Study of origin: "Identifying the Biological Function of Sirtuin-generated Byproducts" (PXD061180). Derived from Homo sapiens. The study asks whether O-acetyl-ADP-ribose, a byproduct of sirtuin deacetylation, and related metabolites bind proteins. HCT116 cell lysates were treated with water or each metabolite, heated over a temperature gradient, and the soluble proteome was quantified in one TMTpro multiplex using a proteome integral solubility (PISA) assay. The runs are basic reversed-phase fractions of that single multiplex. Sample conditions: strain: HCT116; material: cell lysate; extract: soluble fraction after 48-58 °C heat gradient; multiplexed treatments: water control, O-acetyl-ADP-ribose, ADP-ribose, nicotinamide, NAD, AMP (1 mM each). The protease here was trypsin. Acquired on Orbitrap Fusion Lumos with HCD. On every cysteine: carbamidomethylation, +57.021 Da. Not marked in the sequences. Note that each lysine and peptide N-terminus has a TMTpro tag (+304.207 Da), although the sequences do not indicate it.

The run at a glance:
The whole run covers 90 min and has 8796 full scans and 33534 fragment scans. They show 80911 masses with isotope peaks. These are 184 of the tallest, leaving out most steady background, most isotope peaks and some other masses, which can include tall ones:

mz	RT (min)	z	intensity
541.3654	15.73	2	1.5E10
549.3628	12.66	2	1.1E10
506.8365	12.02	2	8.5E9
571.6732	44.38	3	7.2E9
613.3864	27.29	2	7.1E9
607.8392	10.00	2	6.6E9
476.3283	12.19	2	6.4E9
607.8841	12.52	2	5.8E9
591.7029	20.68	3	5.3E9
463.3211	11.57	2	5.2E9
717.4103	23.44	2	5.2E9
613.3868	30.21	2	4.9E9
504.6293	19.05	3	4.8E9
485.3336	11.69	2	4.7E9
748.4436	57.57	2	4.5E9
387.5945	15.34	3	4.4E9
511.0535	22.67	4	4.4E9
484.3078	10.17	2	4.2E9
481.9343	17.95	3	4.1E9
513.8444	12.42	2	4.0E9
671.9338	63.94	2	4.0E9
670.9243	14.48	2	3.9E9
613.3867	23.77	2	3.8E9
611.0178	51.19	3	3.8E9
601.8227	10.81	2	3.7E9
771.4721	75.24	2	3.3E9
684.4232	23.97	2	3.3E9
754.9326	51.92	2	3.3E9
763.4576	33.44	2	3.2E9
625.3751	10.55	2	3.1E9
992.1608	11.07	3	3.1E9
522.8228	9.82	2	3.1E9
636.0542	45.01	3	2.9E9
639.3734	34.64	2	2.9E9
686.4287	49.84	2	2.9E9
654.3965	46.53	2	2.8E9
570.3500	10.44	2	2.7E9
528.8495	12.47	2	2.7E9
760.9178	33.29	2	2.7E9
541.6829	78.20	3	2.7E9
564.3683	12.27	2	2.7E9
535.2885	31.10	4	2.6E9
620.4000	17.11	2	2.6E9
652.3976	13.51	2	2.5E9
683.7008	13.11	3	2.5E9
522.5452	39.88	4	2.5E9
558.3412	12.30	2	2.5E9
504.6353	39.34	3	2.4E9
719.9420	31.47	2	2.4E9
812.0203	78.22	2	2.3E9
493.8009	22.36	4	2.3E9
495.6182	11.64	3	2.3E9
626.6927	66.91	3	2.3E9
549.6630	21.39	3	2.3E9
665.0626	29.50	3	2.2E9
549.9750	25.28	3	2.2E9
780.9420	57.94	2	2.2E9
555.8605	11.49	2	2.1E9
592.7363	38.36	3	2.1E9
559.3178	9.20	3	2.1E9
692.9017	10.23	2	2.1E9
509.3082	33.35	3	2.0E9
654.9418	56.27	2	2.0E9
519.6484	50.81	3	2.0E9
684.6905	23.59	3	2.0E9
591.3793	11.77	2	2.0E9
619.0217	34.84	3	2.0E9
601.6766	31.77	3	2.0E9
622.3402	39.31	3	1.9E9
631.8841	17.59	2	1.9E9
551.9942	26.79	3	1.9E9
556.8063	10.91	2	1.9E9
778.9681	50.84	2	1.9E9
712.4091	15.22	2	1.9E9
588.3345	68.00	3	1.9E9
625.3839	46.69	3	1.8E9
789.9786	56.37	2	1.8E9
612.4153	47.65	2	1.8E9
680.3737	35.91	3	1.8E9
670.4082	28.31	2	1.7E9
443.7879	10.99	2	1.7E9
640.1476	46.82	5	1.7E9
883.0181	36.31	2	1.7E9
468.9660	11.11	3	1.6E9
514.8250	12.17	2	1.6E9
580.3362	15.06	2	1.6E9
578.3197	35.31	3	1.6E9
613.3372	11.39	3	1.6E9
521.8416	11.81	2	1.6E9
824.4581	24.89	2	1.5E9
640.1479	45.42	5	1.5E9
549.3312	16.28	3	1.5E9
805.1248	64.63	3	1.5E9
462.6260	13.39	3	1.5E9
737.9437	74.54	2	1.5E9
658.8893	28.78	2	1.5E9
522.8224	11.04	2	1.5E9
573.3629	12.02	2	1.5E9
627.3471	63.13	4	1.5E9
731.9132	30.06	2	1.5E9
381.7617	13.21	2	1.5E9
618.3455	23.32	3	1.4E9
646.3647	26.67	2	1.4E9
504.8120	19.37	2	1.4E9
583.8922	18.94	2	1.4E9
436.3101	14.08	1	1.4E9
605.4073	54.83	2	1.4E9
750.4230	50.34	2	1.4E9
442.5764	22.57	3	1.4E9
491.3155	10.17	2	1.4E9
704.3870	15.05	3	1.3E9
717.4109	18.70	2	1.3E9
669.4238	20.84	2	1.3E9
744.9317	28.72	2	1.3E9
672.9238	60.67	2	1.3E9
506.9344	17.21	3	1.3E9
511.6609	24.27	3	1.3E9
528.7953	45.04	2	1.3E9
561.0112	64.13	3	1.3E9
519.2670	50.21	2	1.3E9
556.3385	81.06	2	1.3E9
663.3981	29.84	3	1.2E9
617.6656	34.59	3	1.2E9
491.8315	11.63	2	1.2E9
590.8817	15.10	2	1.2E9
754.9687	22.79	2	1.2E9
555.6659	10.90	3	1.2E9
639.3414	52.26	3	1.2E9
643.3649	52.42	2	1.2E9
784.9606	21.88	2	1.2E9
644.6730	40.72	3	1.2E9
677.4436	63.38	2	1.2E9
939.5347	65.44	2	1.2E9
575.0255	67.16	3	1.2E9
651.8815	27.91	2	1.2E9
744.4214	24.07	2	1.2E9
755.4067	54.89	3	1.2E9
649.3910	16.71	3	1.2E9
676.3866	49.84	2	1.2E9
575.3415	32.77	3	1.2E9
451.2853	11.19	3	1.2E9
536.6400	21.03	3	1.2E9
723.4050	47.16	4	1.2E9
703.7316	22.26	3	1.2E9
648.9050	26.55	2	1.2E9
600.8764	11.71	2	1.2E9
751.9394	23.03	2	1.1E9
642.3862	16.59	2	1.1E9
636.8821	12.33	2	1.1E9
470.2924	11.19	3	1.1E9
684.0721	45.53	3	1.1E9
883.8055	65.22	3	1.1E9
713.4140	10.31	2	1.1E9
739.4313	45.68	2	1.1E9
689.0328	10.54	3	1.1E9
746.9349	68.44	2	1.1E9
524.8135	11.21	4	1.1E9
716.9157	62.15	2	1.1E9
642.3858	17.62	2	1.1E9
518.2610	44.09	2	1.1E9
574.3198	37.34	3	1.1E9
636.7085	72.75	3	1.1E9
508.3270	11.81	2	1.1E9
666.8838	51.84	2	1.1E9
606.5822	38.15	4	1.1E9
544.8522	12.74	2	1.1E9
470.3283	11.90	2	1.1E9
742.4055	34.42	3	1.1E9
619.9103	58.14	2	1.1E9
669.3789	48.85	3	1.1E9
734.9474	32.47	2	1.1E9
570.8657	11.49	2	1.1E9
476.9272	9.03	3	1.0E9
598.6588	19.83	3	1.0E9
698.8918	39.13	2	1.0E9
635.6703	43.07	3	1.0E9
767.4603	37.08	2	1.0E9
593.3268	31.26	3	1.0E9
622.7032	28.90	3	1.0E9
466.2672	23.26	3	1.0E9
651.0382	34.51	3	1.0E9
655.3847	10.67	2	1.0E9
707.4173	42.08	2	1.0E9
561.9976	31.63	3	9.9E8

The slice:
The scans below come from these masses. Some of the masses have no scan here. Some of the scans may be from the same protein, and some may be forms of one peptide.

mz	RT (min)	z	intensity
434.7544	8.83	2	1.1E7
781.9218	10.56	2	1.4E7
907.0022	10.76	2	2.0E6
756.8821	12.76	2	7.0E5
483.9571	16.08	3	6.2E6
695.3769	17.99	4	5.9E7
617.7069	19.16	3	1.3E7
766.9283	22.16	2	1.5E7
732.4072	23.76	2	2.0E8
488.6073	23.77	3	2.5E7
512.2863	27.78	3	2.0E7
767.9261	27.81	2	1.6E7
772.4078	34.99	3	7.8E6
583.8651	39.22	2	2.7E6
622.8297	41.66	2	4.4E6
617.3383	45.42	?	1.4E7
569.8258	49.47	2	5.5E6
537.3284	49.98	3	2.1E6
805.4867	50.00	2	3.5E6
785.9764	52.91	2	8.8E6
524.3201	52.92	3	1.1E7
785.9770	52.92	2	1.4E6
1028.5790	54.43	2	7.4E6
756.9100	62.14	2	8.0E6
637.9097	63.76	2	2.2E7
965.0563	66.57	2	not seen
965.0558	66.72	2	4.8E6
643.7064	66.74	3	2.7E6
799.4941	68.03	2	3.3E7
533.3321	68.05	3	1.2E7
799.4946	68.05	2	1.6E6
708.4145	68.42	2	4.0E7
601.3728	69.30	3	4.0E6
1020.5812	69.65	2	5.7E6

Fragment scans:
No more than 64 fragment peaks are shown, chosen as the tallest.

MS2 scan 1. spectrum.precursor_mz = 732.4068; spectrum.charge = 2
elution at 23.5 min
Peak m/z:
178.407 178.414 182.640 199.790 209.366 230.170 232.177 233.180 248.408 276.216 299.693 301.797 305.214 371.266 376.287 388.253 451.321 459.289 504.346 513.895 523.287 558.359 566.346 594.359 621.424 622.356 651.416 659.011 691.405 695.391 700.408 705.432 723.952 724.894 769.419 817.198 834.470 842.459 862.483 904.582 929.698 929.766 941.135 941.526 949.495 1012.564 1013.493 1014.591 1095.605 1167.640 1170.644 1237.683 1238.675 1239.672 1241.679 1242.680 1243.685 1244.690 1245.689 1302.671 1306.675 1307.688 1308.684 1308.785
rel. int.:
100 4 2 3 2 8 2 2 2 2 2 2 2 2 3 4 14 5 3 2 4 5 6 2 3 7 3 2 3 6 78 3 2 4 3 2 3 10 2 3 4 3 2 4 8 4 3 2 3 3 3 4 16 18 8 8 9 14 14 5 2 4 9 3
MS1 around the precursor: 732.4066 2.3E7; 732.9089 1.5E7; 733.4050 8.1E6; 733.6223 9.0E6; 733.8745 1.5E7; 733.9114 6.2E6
Labelled peaks: 305.214: intact tag; 451.321: y1; 459.289: b2-64; 523.287: b2; 558.359: b3-64; 566.346: y2; 594.359: a3; 622.356: b3; 695.391: y3; 700.408: precursor-64^2; 769.419: b4; 834.470: b5-64; 842.459: y4; 941.526: y5; 949.495: b6-64; 1012.564: y6; 1013.493: b6
Potential peptides:
- M[+15.9949]AVFEDK	0.90
Source protein: Proteasome subunit beta type-7 (PSMB7, Q99436)

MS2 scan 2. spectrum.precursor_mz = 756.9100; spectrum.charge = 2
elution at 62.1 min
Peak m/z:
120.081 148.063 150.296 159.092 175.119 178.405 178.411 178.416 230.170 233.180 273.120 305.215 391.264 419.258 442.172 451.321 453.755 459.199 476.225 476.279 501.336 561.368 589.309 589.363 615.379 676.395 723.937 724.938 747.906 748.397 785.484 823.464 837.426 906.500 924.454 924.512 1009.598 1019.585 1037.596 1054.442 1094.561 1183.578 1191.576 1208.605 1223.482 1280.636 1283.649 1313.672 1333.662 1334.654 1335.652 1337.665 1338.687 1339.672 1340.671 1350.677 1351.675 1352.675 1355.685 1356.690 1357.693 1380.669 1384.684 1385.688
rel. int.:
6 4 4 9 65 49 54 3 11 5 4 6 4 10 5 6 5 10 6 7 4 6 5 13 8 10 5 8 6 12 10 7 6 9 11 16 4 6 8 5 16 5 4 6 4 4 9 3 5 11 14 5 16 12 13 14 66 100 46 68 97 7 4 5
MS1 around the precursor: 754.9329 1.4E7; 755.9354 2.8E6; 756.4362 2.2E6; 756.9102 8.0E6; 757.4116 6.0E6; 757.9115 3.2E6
Labelled peaks: 120.081: imm(F); 159.092: imm(W); 175.119: y1; 273.120: y2-17; 305.215: intact tag; 391.264: a1; 419.258: b1; 459.199: y3-17; 476.225: y3; 476.279: b2; 561.368: a3; 589.309: y4; 589.363: b3; 676.395: b4; 747.906: precursor-18^2; 748.397: precursor-17^2; 823.464: b5; 837.426: y6; 906.500: b6-18; 924.454: y7; 924.512: b6; 1009.598: a7; 1019.585: b7-18; 1037.596: b7; 1094.561: y9
Potential peptides:
- NGISFTIWDR	0.99
Source protein: Ubiquitin-like modifier-activating enzyme 6 (UBA6, A0AVT1)

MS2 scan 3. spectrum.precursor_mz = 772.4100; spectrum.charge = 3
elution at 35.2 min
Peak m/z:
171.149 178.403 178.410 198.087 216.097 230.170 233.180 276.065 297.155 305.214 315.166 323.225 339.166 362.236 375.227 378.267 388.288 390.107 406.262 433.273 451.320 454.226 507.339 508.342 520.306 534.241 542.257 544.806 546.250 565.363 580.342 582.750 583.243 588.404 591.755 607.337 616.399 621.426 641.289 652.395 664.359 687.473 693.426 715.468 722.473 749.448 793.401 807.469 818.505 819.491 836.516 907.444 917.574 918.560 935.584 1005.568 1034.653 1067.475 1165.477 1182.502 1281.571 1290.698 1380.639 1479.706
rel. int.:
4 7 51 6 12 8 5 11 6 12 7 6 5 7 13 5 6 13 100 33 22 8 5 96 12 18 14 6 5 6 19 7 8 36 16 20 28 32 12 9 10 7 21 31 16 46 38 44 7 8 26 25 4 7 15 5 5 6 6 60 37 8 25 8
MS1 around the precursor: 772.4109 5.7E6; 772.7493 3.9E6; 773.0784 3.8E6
Labelled peaks: 198.087: internal NT-18; 216.097: internal NT; 276.065: internal CD; 297.155: internal VNT-18; 305.214: intact tag; 315.166: internal VNT; 390.107: internal NCD; 433.273: b1; 451.320: y1; 508.342: y2; 520.306: b2; 607.337: b3; 621.426: y3; 664.359: b4; 722.473: y4; 793.401: b5; 818.505: y5-18; 819.491: y5-17; 836.516: y5; 907.444: b6; 917.574: y6-18; 918.560: y6-17; 935.584: y6; 1034.653: y7; 1067.475: b7; 1165.477: b8-17; 1182.502: b8; 1281.571: b9; 1380.639: b10; 1479.706: b11
Potential peptides:
- QSSGENCDVVVNTLGK	0.99
Source protein: Polymeric immunoglobulin receptor (PIGR, P01833)

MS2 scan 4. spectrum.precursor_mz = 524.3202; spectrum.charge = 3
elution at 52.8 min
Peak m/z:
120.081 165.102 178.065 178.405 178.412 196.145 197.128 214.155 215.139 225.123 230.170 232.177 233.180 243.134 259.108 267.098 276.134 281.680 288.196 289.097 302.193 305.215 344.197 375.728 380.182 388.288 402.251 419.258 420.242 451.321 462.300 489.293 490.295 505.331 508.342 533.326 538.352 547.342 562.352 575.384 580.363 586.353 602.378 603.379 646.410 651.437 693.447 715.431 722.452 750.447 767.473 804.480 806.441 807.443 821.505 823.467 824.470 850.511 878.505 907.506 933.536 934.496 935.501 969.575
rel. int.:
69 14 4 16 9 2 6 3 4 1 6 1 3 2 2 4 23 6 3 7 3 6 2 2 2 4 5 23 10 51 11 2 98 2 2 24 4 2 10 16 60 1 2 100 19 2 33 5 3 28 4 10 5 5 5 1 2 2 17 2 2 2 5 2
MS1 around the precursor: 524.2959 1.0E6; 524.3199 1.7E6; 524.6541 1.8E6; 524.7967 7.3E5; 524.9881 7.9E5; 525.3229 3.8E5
Labelled peaks: 120.081: imm(F); 215.139: internal LE-28; 225.123: internal LE-18; 243.134: internal LE; 276.134: internal FQ; 281.680: y2-18^2; 305.215: intact tag; 402.251: y4-18^2; 419.258: b1; 451.321: y1; 462.300: a2; 490.295: b2; 562.352: y2-18; 575.384: a3; 580.363: y2; 586.353: b3-17; 603.379: b3; 693.447: y3; 722.452: a4; 750.447: b4; 804.480: y4-17; 821.505: y4; 850.511: a5; 878.505: b5
Potential peptides:
- NAIFQLEK	0.99
Source protein: Ubiquitin-like modifier-activating enzyme 6 (UBA6, A0AVT1)

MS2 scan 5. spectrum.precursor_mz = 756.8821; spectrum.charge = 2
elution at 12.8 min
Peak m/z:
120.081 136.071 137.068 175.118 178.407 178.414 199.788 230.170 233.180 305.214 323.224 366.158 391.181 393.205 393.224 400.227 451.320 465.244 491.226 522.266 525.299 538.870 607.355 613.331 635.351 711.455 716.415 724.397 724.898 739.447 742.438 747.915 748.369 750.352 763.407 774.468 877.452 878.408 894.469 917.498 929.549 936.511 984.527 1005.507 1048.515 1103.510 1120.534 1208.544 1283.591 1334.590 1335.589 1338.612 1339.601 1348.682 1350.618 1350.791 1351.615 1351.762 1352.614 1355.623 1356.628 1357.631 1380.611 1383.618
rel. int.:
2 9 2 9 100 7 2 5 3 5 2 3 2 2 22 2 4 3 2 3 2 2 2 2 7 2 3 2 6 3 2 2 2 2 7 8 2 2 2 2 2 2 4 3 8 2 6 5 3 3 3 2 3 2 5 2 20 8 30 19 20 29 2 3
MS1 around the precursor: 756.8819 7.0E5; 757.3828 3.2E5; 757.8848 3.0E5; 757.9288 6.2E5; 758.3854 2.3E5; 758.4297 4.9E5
Labelled peaks: 120.081: imm(F); 175.118: y1; 305.214: intact tag; 393.224: y3; 465.244: b1; 491.226: y4-17; 522.266: b2; 607.355: a3; 635.351: b3; 748.369: precursor-17^2; 750.352: y6; 763.407: b4; 877.452: b5; 878.408: y7; 1005.507: b6; 1048.515: y9; 1103.510: b7-17; 1120.534: b7
Potential peptides:
- CGLQNQDFAR	0.99
Source protein: Condensin complex subunit 3 (NCAPG, Q9BPX3)

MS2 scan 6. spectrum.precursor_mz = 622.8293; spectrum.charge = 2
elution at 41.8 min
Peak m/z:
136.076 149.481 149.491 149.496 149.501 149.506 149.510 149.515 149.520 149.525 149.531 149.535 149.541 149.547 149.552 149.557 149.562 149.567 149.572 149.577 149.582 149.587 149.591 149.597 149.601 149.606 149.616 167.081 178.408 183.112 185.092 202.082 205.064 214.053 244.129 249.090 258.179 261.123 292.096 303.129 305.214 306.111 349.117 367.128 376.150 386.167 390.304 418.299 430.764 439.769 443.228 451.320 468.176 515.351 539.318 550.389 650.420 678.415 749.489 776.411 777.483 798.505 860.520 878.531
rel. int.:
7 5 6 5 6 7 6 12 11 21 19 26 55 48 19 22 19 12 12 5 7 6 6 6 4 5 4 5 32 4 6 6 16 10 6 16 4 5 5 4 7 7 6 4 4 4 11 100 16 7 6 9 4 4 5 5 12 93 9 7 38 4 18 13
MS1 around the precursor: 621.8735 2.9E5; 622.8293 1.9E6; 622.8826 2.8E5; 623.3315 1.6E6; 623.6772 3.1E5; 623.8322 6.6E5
Labelled peaks: 136.076: imm(Y); 202.082: y3-18; 292.096: internal M[+15.9949]GS; 303.129: y4-64; 305.214: intact tag; 306.111: internal TM[+15.9949]G; 349.117: y4-18; 367.128: y4; 390.304: a1; 418.299: b1; 468.176: y5; 515.351: b2; 650.420: a3; 678.415: b3; 749.489: a4; 777.483: b4; 860.520: b5-18; 878.531: b5
Potential peptides:
- LPYVTM[+15.9949]GSG	0.99
Source protein: Proteasome subunit beta type-7 (PSMB7, Q99436)

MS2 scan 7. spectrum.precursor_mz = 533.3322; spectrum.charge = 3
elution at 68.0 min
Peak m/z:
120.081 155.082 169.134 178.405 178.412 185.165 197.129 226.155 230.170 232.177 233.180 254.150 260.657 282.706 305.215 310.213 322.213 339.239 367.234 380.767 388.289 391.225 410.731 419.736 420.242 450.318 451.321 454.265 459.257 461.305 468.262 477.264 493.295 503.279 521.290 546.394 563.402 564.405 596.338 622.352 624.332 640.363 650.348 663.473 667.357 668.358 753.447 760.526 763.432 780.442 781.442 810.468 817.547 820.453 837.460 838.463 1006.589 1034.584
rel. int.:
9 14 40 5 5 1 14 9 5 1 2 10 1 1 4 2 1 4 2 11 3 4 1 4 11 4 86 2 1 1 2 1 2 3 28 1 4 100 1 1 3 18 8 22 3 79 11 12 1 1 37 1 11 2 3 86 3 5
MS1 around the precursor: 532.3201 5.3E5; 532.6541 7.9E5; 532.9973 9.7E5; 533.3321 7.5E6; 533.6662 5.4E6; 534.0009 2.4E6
Labelled peaks: 120.081: imm(F); 155.082: internal GP; 169.134: internal PV-28; 197.129: internal PV; 254.150: internal GPV; 282.706: y2^2; 305.215: intact tag; 310.213: internal PVL; 367.234: internal LGPV; 380.767: y4^2; 420.242: b1; 451.321: y1; 493.295: a2; 503.279: b2-18; 521.290: b2; 546.394: y2-18; 564.405: y2; 640.363: a3; 650.348: b3-18; 663.473: y3; 668.358: b3; 753.447: a4; 760.526: y4; 763.432: b4-18; 781.442: b4; 810.468: a5; 817.547: y5; 820.453: b5-18; 838.463: b5; 1006.589: a7; 1034.584: b7
Potential peptides:
- DTFLGPVLK	0.99
Source protein: Nucleolar complex protein 2 homolog (NOC2L, Q9Y3T9)

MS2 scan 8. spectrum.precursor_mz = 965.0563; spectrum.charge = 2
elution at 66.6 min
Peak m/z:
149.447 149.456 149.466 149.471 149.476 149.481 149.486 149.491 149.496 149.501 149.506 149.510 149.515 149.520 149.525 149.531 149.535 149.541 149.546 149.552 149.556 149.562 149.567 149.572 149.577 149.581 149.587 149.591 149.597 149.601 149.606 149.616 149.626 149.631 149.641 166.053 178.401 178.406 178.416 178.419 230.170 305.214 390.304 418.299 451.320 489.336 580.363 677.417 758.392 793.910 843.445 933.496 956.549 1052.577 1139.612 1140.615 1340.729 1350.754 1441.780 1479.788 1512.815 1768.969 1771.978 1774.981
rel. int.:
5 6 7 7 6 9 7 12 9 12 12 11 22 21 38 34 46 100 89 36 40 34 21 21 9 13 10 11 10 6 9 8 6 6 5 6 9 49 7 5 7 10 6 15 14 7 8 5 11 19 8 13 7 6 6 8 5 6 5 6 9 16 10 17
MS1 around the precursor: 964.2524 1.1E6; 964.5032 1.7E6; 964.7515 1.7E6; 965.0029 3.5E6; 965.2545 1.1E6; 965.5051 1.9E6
Labelled peaks: 305.214: intact tag; 390.304: a1; 418.299: b1; 451.320: y1; 489.336: b2; 580.363: y2; 677.417: b4; 956.549: precursor-17^2; 1052.577: y6; 1139.612: y7; 1140.615: y7+i
Potential peptides:
- LATSISETLEEK	0.90
Source protein: Ubiquitin-like modifier-activating enzyme 6 (UBA6, A0AVT1)

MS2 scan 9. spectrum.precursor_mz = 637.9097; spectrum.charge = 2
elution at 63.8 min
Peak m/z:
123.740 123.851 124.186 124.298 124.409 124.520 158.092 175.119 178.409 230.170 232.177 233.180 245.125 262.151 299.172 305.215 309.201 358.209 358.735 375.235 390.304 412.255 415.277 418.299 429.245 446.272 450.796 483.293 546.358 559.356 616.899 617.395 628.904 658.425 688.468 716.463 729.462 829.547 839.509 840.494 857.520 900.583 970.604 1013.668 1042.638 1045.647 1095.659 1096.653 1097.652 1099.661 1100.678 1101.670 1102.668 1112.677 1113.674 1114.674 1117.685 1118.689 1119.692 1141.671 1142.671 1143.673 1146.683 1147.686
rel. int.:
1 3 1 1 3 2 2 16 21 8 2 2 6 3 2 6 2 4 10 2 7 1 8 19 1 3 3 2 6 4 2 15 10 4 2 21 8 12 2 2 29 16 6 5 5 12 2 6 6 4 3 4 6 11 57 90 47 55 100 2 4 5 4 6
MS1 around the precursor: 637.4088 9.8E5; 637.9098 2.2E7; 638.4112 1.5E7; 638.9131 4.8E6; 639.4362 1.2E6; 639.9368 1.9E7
Labelled peaks: 158.092: y1-17; 175.119: y1; 245.125: y2-17; 262.151: y2; 299.172: internal QAV; 305.215: intact tag; 358.209: y3-17; 375.235: y3; 390.304: a1; 412.255: internal QAVL; 418.299: b1; 429.245: y4-17; 446.272: y4; 546.358: b2; 559.356: y5; 617.395: b3; 628.904: precursor-18^2; 658.425: y6; 688.468: a4; 716.463: b4; 729.462: y7; 829.547: b5; 839.509: y8-18; 840.494: y8-17; 857.520: y8; 900.583: b6; 1013.668: b7
Potential peptides:
- IQAVLALSR	0.99
Source protein: Condensin complex subunit 3 (NCAPG, Q9BPX3)

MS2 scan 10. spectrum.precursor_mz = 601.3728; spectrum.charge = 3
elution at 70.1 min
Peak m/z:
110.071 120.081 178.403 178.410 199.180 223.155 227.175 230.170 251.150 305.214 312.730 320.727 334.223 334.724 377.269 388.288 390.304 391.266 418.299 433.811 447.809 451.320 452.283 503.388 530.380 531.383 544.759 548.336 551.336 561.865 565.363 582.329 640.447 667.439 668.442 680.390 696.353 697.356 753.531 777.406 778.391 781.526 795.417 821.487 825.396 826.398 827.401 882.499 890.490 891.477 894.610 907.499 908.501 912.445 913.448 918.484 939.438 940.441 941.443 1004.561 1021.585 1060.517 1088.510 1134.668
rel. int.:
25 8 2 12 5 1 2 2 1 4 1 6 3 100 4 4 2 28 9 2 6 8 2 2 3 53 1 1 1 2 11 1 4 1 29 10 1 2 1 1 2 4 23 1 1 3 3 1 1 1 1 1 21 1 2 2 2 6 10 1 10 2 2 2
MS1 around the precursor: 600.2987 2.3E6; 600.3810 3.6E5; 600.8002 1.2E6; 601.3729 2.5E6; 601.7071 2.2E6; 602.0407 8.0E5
Labelled peaks: 110.071: imm(H); 199.180: internal II-28; 223.155: internal LH-28; 227.175: internal II; 251.150: internal LH; 305.214: intact tag; 334.724: b3^2; 390.304: a1; 391.266: b4^2; 418.299: b1; 447.809: b5^2; 451.320: y1; 503.388: a2; 531.383: b2; 548.336: y2-17; 561.865: b7^2; 565.363: y2; 640.447: a3; 668.442: b3; 680.390: y3; 753.531: a4; 777.406: y4-18; 778.391: y4-17; 781.526: b4; 795.417: y4; 890.490: y5-18; 891.477: y5-17; 894.610: b5; 908.501: y5; 1004.561: y6-17; 1021.585: y6; 1134.668: y7
Potential peptides:
- LLHIIIDDNK	0.99
Source protein: Condensin complex subunit 3 (NCAPG, Q9BPX3)

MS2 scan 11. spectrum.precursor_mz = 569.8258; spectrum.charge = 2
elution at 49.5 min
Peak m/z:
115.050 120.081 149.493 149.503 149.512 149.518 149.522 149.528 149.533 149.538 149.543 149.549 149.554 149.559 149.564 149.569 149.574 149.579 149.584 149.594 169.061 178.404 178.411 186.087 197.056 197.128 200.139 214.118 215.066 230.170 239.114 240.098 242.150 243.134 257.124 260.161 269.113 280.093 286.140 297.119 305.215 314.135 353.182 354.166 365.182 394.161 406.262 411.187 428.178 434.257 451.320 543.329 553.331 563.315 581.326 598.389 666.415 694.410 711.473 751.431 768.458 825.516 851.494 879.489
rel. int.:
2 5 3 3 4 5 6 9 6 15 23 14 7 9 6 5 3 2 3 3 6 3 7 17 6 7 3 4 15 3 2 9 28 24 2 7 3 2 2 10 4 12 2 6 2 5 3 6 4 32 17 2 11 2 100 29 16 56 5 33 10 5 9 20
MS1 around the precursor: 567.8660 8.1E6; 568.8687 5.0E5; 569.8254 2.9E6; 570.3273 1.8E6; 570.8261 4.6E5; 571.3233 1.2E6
Labelled peaks: 120.081: imm(F); 186.087: internal GQ; 242.150: y2-18; 243.134: y2-17; 257.124: internal QQ; 260.161: y2; 305.215: intact tag; 406.262: a1; 434.257: b1; 553.331: a2; 563.315: b2-18; 581.326: b2; 666.415: a3; 694.410: b3; 751.431: b4; 851.494: a5; 879.489: b5
Potential peptides:
- EFIGQQL	0.45
- EFLGQQI	0.45
The I/L forms fit the peaks equally well.
Source protein: Condensin complex subunit 3 (NCAPG, Q9BPX3) (or a close relative)

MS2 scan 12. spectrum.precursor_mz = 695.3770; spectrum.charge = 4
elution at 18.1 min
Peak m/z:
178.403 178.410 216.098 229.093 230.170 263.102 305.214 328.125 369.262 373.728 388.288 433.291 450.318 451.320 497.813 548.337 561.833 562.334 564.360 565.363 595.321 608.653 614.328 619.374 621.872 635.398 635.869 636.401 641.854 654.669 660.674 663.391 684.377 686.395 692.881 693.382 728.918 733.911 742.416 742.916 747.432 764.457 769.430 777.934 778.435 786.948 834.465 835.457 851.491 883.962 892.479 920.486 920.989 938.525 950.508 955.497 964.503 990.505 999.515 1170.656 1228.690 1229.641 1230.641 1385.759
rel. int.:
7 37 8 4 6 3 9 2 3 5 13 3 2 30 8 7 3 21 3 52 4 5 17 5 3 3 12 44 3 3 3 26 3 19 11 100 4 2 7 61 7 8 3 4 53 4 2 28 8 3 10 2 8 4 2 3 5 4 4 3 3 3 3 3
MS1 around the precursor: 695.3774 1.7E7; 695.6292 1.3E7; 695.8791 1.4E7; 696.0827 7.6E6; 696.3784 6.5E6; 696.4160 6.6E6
Labelled peaks: 216.098: internal SQ; 229.093: internal NN; 263.102: internal FD; 305.214: intact tag; 369.262: b1^2; 433.291: b2^2; 451.320: y1; 497.813: b3^2; 548.337: y2-17; 562.334: b4^2; 565.363: y2; 619.374: y3-17; 635.869: b5^2; 636.401: y3; 684.377: b6-18^2; 693.382: b6^2; 733.911: b7-18^2; 742.916: b7^2; 747.432: y4-17; 764.457: y4; 769.430: b8-18^2; 778.435: b8^2; 834.465: y5-17; 835.457: b9^2; 851.491: y5; 883.962: b10-17^2; 892.479: b10^2; 920.989: b11^2; 938.525: y6; 955.497: b12-18^2; 964.503: b12^2; 999.515: b13-17^2; 1385.759: b6
Potential peptides:
- KQEEFDVANNGSSQANK	0.99
Source protein: Tripeptidyl-peptidase 2 (TPP2, P29144)

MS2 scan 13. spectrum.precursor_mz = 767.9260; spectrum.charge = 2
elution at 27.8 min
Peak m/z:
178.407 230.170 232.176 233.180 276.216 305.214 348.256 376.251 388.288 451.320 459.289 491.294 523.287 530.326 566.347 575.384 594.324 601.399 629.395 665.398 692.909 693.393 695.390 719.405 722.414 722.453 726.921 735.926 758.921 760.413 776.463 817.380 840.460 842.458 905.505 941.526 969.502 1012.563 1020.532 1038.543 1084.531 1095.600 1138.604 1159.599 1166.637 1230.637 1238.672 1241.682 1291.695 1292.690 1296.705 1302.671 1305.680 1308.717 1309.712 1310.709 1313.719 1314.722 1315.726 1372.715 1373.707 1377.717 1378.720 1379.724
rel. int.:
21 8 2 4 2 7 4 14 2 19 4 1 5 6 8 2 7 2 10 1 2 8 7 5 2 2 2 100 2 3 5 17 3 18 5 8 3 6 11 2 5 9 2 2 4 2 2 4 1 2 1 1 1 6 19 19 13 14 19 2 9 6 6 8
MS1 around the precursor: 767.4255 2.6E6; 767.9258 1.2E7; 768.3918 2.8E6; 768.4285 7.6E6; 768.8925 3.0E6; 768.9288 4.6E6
Against scan 1, the neutral mass is about 71.04 Da heavier. Recurring here: scan 1's y1, y2, y3, y4, y5 and y6. Moved by the same mass: scan 1's b2 to 594.324 (b3 here), b3 to 693.393 (b4 here), b4 to 840.460 (b5 here), b6 to 1084.531 (b7 here).
Labelled peaks: 305.214: intact tag; 348.256: a1; 376.251: b1; 451.320: y1; 459.289: b2-64; 523.287: b2; 530.326: b3-64; 566.347: y2; 594.324: b3; 629.395: b4-64; 665.398: a4; 693.393: b4; 695.390: y3; 735.926: precursor-64^2; 758.921: precursor-18^2; 776.463: b5-64; 840.460: b5; 842.458: y4; 905.505: b6-64; 941.526: y5; 969.502: b6; 1012.563: y6; 1020.532: b7-64; 1084.531: b7; 1095.600: y7-64; 1159.599: y7
Potential peptides:
- AM[+15.9949]AVFEDK	0.99
Source protein: Proteasome subunit beta type-7 (PSMB7, Q99436)

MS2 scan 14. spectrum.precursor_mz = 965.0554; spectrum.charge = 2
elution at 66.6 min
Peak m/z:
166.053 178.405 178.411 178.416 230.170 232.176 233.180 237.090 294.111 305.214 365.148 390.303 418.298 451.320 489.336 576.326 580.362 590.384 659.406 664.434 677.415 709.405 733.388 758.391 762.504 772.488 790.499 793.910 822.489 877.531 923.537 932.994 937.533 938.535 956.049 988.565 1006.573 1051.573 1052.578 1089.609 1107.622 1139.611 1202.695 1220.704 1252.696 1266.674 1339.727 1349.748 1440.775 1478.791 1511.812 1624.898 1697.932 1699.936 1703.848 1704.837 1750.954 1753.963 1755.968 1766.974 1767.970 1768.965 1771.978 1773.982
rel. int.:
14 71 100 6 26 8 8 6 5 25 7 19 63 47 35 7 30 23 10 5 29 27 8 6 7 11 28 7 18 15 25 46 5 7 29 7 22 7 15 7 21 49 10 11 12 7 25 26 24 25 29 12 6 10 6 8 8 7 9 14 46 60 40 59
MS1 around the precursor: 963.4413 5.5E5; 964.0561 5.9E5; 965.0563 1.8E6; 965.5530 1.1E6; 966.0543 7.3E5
Same precursor as scan 8 and at about the same time. The peaks in common include scan 8's b1, b2, b4, y1, y2, y6 and y7.
Labelled peaks: 305.214: intact tag; 390.303: a1; 418.298: b1; 451.320: y1; 489.336: b2; 580.362: y2; 590.384: b3; 659.406: b4-18; 677.415: b4; 709.405: y3; 762.504: a5; 772.488: b5-18; 790.499: b5; 822.489: y4; 877.531: b6; 923.537: y5; 956.049: precursor-18^2; 988.565: b7-18; 1006.573: b7; 1052.578: y6; 1089.609: b8-18; 1107.622: b8; 1139.611: y7; 1202.695: b9-18; 1220.704: b9; 1252.696: y8; 1339.727: y9; 1349.748: b10; 1440.775: y10; 1478.791: b11; 1511.812: y11
Potential peptides:
- LATSISETLEEK	0.99
Source protein: Ubiquitin-like modifier-activating enzyme 6 (UBA6, A0AVT1)

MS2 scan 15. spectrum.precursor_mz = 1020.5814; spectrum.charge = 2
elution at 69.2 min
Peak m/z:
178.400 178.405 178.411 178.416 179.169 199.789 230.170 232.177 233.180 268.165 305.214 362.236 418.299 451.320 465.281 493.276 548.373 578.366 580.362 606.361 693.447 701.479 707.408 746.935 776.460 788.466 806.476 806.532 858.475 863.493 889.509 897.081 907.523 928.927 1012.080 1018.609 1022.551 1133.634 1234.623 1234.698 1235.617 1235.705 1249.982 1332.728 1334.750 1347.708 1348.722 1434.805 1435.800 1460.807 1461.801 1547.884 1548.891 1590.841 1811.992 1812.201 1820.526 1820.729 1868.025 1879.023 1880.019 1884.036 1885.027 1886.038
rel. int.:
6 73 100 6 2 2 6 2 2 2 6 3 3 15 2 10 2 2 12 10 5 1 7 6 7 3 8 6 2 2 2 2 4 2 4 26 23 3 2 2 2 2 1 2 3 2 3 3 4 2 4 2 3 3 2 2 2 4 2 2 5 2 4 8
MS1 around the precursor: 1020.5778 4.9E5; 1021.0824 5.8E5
Labelled peaks: 305.214: intact tag; 362.236: b1; 451.320: y1; 465.281: a2; 493.276: b2; 578.366: a3; 580.362: y2; 606.361: b3; 693.447: y3; 707.408: b4; 788.466: b5-18; 806.476: b5; 806.532: y4; 889.509: b6-18; 907.523: b6; 1018.609: y6; 1022.551: b7; 1133.634: y7; 1234.623: b9; 1235.617: b9+i; 1347.708: b10; 1348.722: b10+i; 1434.805: y10; 1435.800: y10+i; 1460.807: b11; 1547.884: y11; 1548.891: y11+i
Potential peptides:
- GMITVTDPDLIEK	0.99
Source protein: Ubiquitin-like modifier-activating enzyme 6 (UBA6, A0AVT1)

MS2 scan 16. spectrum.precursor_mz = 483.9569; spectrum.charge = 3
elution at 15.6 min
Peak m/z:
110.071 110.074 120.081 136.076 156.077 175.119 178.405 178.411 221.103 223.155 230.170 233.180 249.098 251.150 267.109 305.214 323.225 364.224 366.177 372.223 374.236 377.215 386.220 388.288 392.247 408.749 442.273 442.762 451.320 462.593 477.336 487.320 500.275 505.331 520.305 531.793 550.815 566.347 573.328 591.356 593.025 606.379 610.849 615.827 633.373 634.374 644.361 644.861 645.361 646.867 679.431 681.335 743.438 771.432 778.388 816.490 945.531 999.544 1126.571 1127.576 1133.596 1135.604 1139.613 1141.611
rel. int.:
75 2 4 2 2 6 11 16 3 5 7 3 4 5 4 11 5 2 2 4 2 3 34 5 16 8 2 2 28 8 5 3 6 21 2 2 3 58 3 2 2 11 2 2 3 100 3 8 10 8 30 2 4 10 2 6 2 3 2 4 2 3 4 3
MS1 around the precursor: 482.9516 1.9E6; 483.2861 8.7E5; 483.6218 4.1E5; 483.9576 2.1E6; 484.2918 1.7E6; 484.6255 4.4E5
Labelled peaks: 110.071: imm(H); 223.155: internal HL-28; 249.098: internal EH-18; 251.150: internal HL; 267.109: internal EH; 305.214: intact tag; 366.177: internal HLD; 377.215: b4-18^2; 386.220: b4^2; 392.247: b1; 408.749: y4^2; 442.762: b5^2; 451.320: y1; 477.336: a2; 487.320: b2-18; 500.275: b6^2; 505.331: b2; 566.347: y2; 606.379: a3; 634.374: b3; 679.431: y3; 743.438: a4; 771.432: b4; 816.490: y4; 945.531: y5; 999.544: b6
Potential peptides:
- SIEHLDK	0.99
Source protein: Protein MEMO1 (MEMO1, Q9Y316)

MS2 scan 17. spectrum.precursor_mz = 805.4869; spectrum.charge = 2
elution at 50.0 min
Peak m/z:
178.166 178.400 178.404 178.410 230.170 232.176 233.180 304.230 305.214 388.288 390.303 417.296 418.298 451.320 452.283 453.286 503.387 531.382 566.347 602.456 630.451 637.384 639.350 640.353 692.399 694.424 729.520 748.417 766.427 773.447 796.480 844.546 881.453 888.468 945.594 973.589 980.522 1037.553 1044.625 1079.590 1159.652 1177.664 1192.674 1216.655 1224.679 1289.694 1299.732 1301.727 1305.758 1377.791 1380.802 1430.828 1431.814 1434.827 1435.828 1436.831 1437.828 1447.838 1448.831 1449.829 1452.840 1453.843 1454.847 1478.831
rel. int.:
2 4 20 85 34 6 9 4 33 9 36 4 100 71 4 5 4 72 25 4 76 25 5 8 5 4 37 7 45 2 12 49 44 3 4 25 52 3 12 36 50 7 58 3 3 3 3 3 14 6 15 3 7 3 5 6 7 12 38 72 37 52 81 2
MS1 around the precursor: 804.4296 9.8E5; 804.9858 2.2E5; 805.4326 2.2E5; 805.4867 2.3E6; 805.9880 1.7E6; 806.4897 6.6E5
Labelled peaks: 305.214: intact tag; 390.303: a1; 418.298: b1; 451.320: y1; 503.387: a2; 531.382: b2; 566.347: y2; 602.456: a3; 630.451: b3; 637.384: y3; 729.520: b4; 748.417: y4-18; 766.427: y4; 796.480: precursor-18^2; 844.546: b5; 881.453: y5; 945.594: a6; 973.589: b6; 980.522: y6; 1044.625: b7; 1079.590: y7; 1159.652: b8; 1192.674: y8
Potential peptides:
- ILVVDEADK	0.99
Source protein: von Willebrand factor A domain-containing protein 8 (VWA8, A3KMH1)

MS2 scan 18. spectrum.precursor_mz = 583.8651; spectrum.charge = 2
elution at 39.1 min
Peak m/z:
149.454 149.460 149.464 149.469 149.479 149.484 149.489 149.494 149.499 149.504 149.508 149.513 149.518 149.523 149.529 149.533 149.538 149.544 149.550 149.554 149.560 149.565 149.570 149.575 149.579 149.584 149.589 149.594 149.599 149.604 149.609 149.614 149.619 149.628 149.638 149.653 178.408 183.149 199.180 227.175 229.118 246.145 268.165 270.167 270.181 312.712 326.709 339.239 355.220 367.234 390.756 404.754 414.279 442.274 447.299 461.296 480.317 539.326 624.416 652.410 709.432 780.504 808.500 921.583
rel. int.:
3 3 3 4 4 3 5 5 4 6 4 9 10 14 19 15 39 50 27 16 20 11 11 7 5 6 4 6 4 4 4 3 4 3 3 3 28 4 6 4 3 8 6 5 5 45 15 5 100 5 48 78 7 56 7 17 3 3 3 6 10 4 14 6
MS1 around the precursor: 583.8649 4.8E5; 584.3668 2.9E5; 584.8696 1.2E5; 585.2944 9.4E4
Labelled peaks: 229.118: y2-17; 246.145: y2; 268.165: internal PIG; 270.181: internal IGV; 355.220: b4^2; 367.234: internal PIGV; 404.754: b5^2; 414.279: a1; 442.274: b1; 461.296: b6^2; 480.317: internal PIGVL; 539.326: b2; 624.416: a3; 652.410: b3; 709.432: b4; 780.504: a5; 808.500: b5; 921.583: b6
Potential peptides:
- HPIGVLLN	0.95
Source protein: Protein MEMO1 (MEMO1, Q9Y316)

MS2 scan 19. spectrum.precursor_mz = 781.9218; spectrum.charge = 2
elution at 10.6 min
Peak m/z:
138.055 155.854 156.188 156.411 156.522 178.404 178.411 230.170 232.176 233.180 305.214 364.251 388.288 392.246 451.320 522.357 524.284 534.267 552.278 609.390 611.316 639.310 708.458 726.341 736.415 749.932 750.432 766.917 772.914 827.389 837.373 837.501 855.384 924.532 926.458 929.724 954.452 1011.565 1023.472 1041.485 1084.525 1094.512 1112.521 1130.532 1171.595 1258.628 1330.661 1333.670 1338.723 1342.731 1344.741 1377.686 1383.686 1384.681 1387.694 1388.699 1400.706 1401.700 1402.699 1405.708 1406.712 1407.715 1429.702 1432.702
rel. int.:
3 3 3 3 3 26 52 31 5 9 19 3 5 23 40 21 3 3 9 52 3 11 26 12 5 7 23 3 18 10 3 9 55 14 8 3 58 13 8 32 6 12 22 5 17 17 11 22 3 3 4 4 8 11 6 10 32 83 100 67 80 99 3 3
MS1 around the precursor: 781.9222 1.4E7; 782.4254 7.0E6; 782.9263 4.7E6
Labelled peaks: 305.214: intact tag; 364.251: a1; 392.246: b1; 451.320: y1; 522.357: y2; 524.284: a2; 534.267: b2-18; 552.278: b2; 609.390: y3; 611.316: a3; 639.310: b3; 708.458: y4; 726.341: b4; 772.914: precursor-18^2; 827.389: a5; 837.373: b5-18; 837.501: y5; 855.384: b5; 924.532: y6; 926.458: a6; 954.452: b6; 1011.565: y7; 1023.472: b7-18; 1041.485: b7; 1084.525: a8; 1094.512: b8-18; 1112.521: b8; 1171.595: y8
Potential peptides:
- SCSSEVSAK	0.99
Source protein: Tripeptidyl-peptidase 2 (TPP2, P29144)

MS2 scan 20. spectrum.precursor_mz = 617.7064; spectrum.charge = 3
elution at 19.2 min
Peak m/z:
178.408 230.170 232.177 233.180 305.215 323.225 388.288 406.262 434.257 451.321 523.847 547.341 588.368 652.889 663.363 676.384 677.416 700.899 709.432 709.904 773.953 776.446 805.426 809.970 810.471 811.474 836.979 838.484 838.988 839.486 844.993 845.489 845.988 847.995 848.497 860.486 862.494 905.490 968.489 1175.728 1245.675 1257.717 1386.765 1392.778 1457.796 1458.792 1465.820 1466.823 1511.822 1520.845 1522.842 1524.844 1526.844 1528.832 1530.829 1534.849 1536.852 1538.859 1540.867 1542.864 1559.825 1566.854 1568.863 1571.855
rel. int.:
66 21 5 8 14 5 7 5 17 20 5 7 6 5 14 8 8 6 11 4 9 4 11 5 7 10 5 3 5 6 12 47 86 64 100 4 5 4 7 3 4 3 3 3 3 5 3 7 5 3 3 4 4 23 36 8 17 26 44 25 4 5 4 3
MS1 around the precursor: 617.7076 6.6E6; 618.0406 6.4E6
Labelled peaks: 305.215: intact tag; 406.262: a1; 434.257: b1; 451.321: y1; 523.847: y3^2; 547.341: b2; 588.368: y4^2; 652.889: y5^2; 676.384: b3; 700.899: b6^2; 709.432: y6^2; 805.426: b4; 968.489: b5; 1175.728: y4
Potential peptides:
- EIEEYKK	0.45
- ELEEYKK	0.45
The I/L forms fit the peaks equally well.
Source protein: Small ribosomal subunit protein mS35 (MRPS35, P82673) (or a close relative)

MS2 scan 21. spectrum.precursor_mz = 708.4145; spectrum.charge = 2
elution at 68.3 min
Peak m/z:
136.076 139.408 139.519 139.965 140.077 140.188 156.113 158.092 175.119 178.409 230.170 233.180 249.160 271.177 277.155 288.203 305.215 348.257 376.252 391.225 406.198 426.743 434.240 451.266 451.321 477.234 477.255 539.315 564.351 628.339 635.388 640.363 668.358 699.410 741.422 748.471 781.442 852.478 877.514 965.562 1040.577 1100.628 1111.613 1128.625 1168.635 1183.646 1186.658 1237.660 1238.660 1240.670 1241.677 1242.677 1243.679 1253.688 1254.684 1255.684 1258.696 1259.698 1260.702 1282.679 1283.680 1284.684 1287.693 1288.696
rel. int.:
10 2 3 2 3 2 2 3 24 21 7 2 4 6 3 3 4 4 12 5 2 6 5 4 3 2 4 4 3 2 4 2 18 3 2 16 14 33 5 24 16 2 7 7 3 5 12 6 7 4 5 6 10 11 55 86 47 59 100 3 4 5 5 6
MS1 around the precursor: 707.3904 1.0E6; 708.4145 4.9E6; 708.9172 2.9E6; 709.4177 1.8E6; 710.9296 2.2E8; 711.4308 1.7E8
Labelled peaks: 136.076: imm(Y); 158.092: y1-17; 175.119: y1; 271.177: y2-17; 288.203: y2; 305.215: intact tag; 348.257: a1; 376.252: b1; 406.198: internal YEL; 434.240: y3-17; 451.266: y3; 477.234: internal YELA; 539.315: b2; 564.351: y4; 635.388: y5; 640.363: a3; 668.358: b3; 699.410: precursor-18^2; 748.471: y6; 781.442: b4; 852.478: b5; 877.514: y7; 965.562: b6; 1040.577: y8; 1100.628: a7; 1128.625: b7
Potential peptides:
- AYELALYLR	0.99
Source protein: Isoform IIb of Profilin-2 (PFN2, P35080-2)

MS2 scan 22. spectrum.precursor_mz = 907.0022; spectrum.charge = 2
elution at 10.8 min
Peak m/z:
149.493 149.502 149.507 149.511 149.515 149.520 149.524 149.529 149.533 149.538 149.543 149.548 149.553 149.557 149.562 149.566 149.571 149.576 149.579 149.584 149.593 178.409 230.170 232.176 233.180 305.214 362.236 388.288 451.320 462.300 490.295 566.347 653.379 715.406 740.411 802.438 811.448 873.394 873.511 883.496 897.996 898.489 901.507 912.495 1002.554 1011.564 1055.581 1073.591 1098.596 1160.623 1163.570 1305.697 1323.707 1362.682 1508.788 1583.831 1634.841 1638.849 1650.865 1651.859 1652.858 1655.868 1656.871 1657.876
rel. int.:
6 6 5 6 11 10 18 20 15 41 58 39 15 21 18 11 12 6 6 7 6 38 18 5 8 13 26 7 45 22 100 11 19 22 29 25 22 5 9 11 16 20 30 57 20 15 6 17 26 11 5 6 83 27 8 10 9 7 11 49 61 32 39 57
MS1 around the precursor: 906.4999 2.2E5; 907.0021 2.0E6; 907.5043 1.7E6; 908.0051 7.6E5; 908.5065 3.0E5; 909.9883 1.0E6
Labelled peaks: 305.214: intact tag; 362.236: b1; 451.320: y1; 462.300: a2; 490.295: b2; 566.347: y2; 653.379: y3; 715.406: b4; 740.411: y4; 802.438: b5; 811.448: y5; 873.511: a6; 883.496: b6-18; 897.996: precursor-18^2; 898.489: precursor-17^2; 901.507: b6; 912.495: y6; 1002.554: b7; 1011.564: y7; 1055.581: b8-18; 1073.591: b8; 1098.596: y8; 1160.623: b9; 1305.697: y10-18; 1323.707: y10; 1362.682: b11
Potential peptides:
- GQPQSVTASSDK	0.99
Source protein: ADP-ribosylation factor GTPase-activating protein 1 (ARFGAP1, Q8N6T3)

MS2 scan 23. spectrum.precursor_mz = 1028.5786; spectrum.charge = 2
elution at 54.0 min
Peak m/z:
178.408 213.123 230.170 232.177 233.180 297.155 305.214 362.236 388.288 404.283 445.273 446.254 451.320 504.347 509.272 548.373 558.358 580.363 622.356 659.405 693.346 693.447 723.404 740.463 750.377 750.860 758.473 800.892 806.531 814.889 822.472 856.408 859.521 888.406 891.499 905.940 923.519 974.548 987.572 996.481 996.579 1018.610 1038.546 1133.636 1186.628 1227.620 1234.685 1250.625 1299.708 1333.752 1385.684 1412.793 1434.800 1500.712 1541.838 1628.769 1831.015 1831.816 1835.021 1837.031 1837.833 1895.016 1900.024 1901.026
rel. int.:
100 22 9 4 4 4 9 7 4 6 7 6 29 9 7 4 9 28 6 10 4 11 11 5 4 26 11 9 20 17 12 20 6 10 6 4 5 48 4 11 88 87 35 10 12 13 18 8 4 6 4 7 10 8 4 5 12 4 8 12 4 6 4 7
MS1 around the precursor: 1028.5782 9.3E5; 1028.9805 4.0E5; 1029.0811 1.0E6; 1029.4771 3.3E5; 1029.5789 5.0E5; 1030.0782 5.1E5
Relative to scan 15, the neutral mass is about 15.99 Da heavier. Recurring here: that scan's b1, y1, y2, y3, y4, y6, y7 and y10. Moved by the same mass: that scan's b2 to 509.272, b3 to 622.356, b4 to 723.404, b5 to 822.472, b6 to 923.519.
Labelled peaks: 305.214: intact tag; 362.236: b1; 445.273: b2-64; 451.320: y1; 509.272: b2; 558.358: b3-64; 580.363: y2; 622.356: b3; 659.405: b4-64; 693.447: y3; 723.404: b4; 758.473: b5-64; 806.531: y4; 822.472: b5; 859.521: b6-64; 923.519: b6; 974.548: b7-64; 996.579: precursor-64^2; 1018.610: y6; 1038.546: b7; 1133.636: y7; 1186.628: b9-64; 1234.685: y8; 1250.625: b9; 1299.708: b10-64; 1333.752: y9; 1412.793: b11-64; 1434.800: y10; 1541.838: b12-64
Potential peptides:
- GM[+15.9949]ITVTDPDLIEK	0.99
Source protein: Ubiquitin-like modifier-activating enzyme 6 (UBA6, A0AVT1)

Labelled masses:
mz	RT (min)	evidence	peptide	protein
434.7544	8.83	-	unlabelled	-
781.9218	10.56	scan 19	SCSSEVSAK	TPP2
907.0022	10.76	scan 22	GQPQSVTASSDK	ARFGAP1
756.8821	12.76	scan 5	CGLQNQDFAR	NCAPG
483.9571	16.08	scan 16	SIEHLDK	MEMO1
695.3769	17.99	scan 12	KQEEFDVANNGSSQANK	TPP2
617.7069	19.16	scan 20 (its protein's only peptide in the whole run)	EIEEYKK (I or L uncertain)	MRPS35 (or a close relative) (rests on one peptide)
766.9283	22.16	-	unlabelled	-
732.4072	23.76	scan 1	M[+15.9949]AVFEDK	PSMB7
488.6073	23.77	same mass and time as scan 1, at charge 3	M[+15.9949]AVFEDK	PSMB7
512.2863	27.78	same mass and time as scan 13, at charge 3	AM[+15.9949]AVFEDK	PSMB7
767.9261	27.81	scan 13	AM[+15.9949]AVFEDK	PSMB7
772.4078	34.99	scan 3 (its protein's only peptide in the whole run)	QSSGENCDVVVNTLGK	PIGR (rests on one peptide)
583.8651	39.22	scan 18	HPIGVLLN	MEMO1
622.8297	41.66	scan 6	LPYVTM[+15.9949]GSG	PSMB7
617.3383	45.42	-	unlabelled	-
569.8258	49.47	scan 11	EFIGQQL (I or L uncertain)	NCAPG (or a close relative)
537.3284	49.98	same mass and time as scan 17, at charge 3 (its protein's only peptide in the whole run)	ILVVDEADK	VWA8 (rests on one peptide)
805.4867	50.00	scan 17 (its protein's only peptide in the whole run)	ILVVDEADK	VWA8 (rests on one peptide)
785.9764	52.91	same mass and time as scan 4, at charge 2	NAIFQLEK	UBA6
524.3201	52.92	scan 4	NAIFQLEK	UBA6
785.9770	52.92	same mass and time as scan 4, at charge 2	NAIFQLEK	UBA6
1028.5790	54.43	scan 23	GM[+15.9949]ITVTDPDLIEK	UBA6
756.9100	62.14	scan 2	NGISFTIWDR	UBA6
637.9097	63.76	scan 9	IQAVLALSR	NCAPG
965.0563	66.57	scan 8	LATSISETLEEK	UBA6
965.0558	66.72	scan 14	LATSISETLEEK	UBA6
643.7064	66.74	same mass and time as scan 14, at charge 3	LATSISETLEEK	UBA6
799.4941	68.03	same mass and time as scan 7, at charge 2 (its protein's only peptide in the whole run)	DTFLGPVLK	NOC2L (rests on one peptide)
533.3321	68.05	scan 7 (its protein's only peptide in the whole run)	DTFLGPVLK	NOC2L (rests on one peptide)
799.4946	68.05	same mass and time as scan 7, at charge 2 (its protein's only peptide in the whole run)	DTFLGPVLK	NOC2L (rests on one peptide)
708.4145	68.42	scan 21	AYELALYLR	PFN2
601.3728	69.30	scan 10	LLHIIIDDNK	NCAPG
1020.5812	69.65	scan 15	GMITVTDPDLIEK	UBA6

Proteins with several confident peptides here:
- Scans 1, 6 and 13: 3 peptides of Proteasome subunit beta type-7 (PSMB7, Q99436). These scans cover residues 165-173 and 177-184 of its 277 residues.
- Scans 2, 4, 8, 14, 15 and 23: 4 peptides of Ubiquitin-like modifier-activating enzyme 6 (UBA6, A0AVT1). These scans cover residues 357-368, 491-503, 823-830 and 948-957 of its 1052 residues.
- Scans 5, 9, 10 and 11: 4 peptides of Condensin complex subunit 3 (NCAPG, Q9BPX3). These scans cover residues 160-168, 399-405, 448-457 and 611-620 of its 1015 residues. 1 of the peptides could also come from a close relative.
- Scans 12 and 19: 2 peptides of Tripeptidyl-peptidase 2 (TPP2, P29144). These scans cover residues 152-168 and 679-687 of its 1249 residues.
- Scans 16 and 18: 2 peptides of Protein MEMO1 (MEMO1, Q9Y316). These scans cover residues 212-218 and 247-254 of its 297 residues.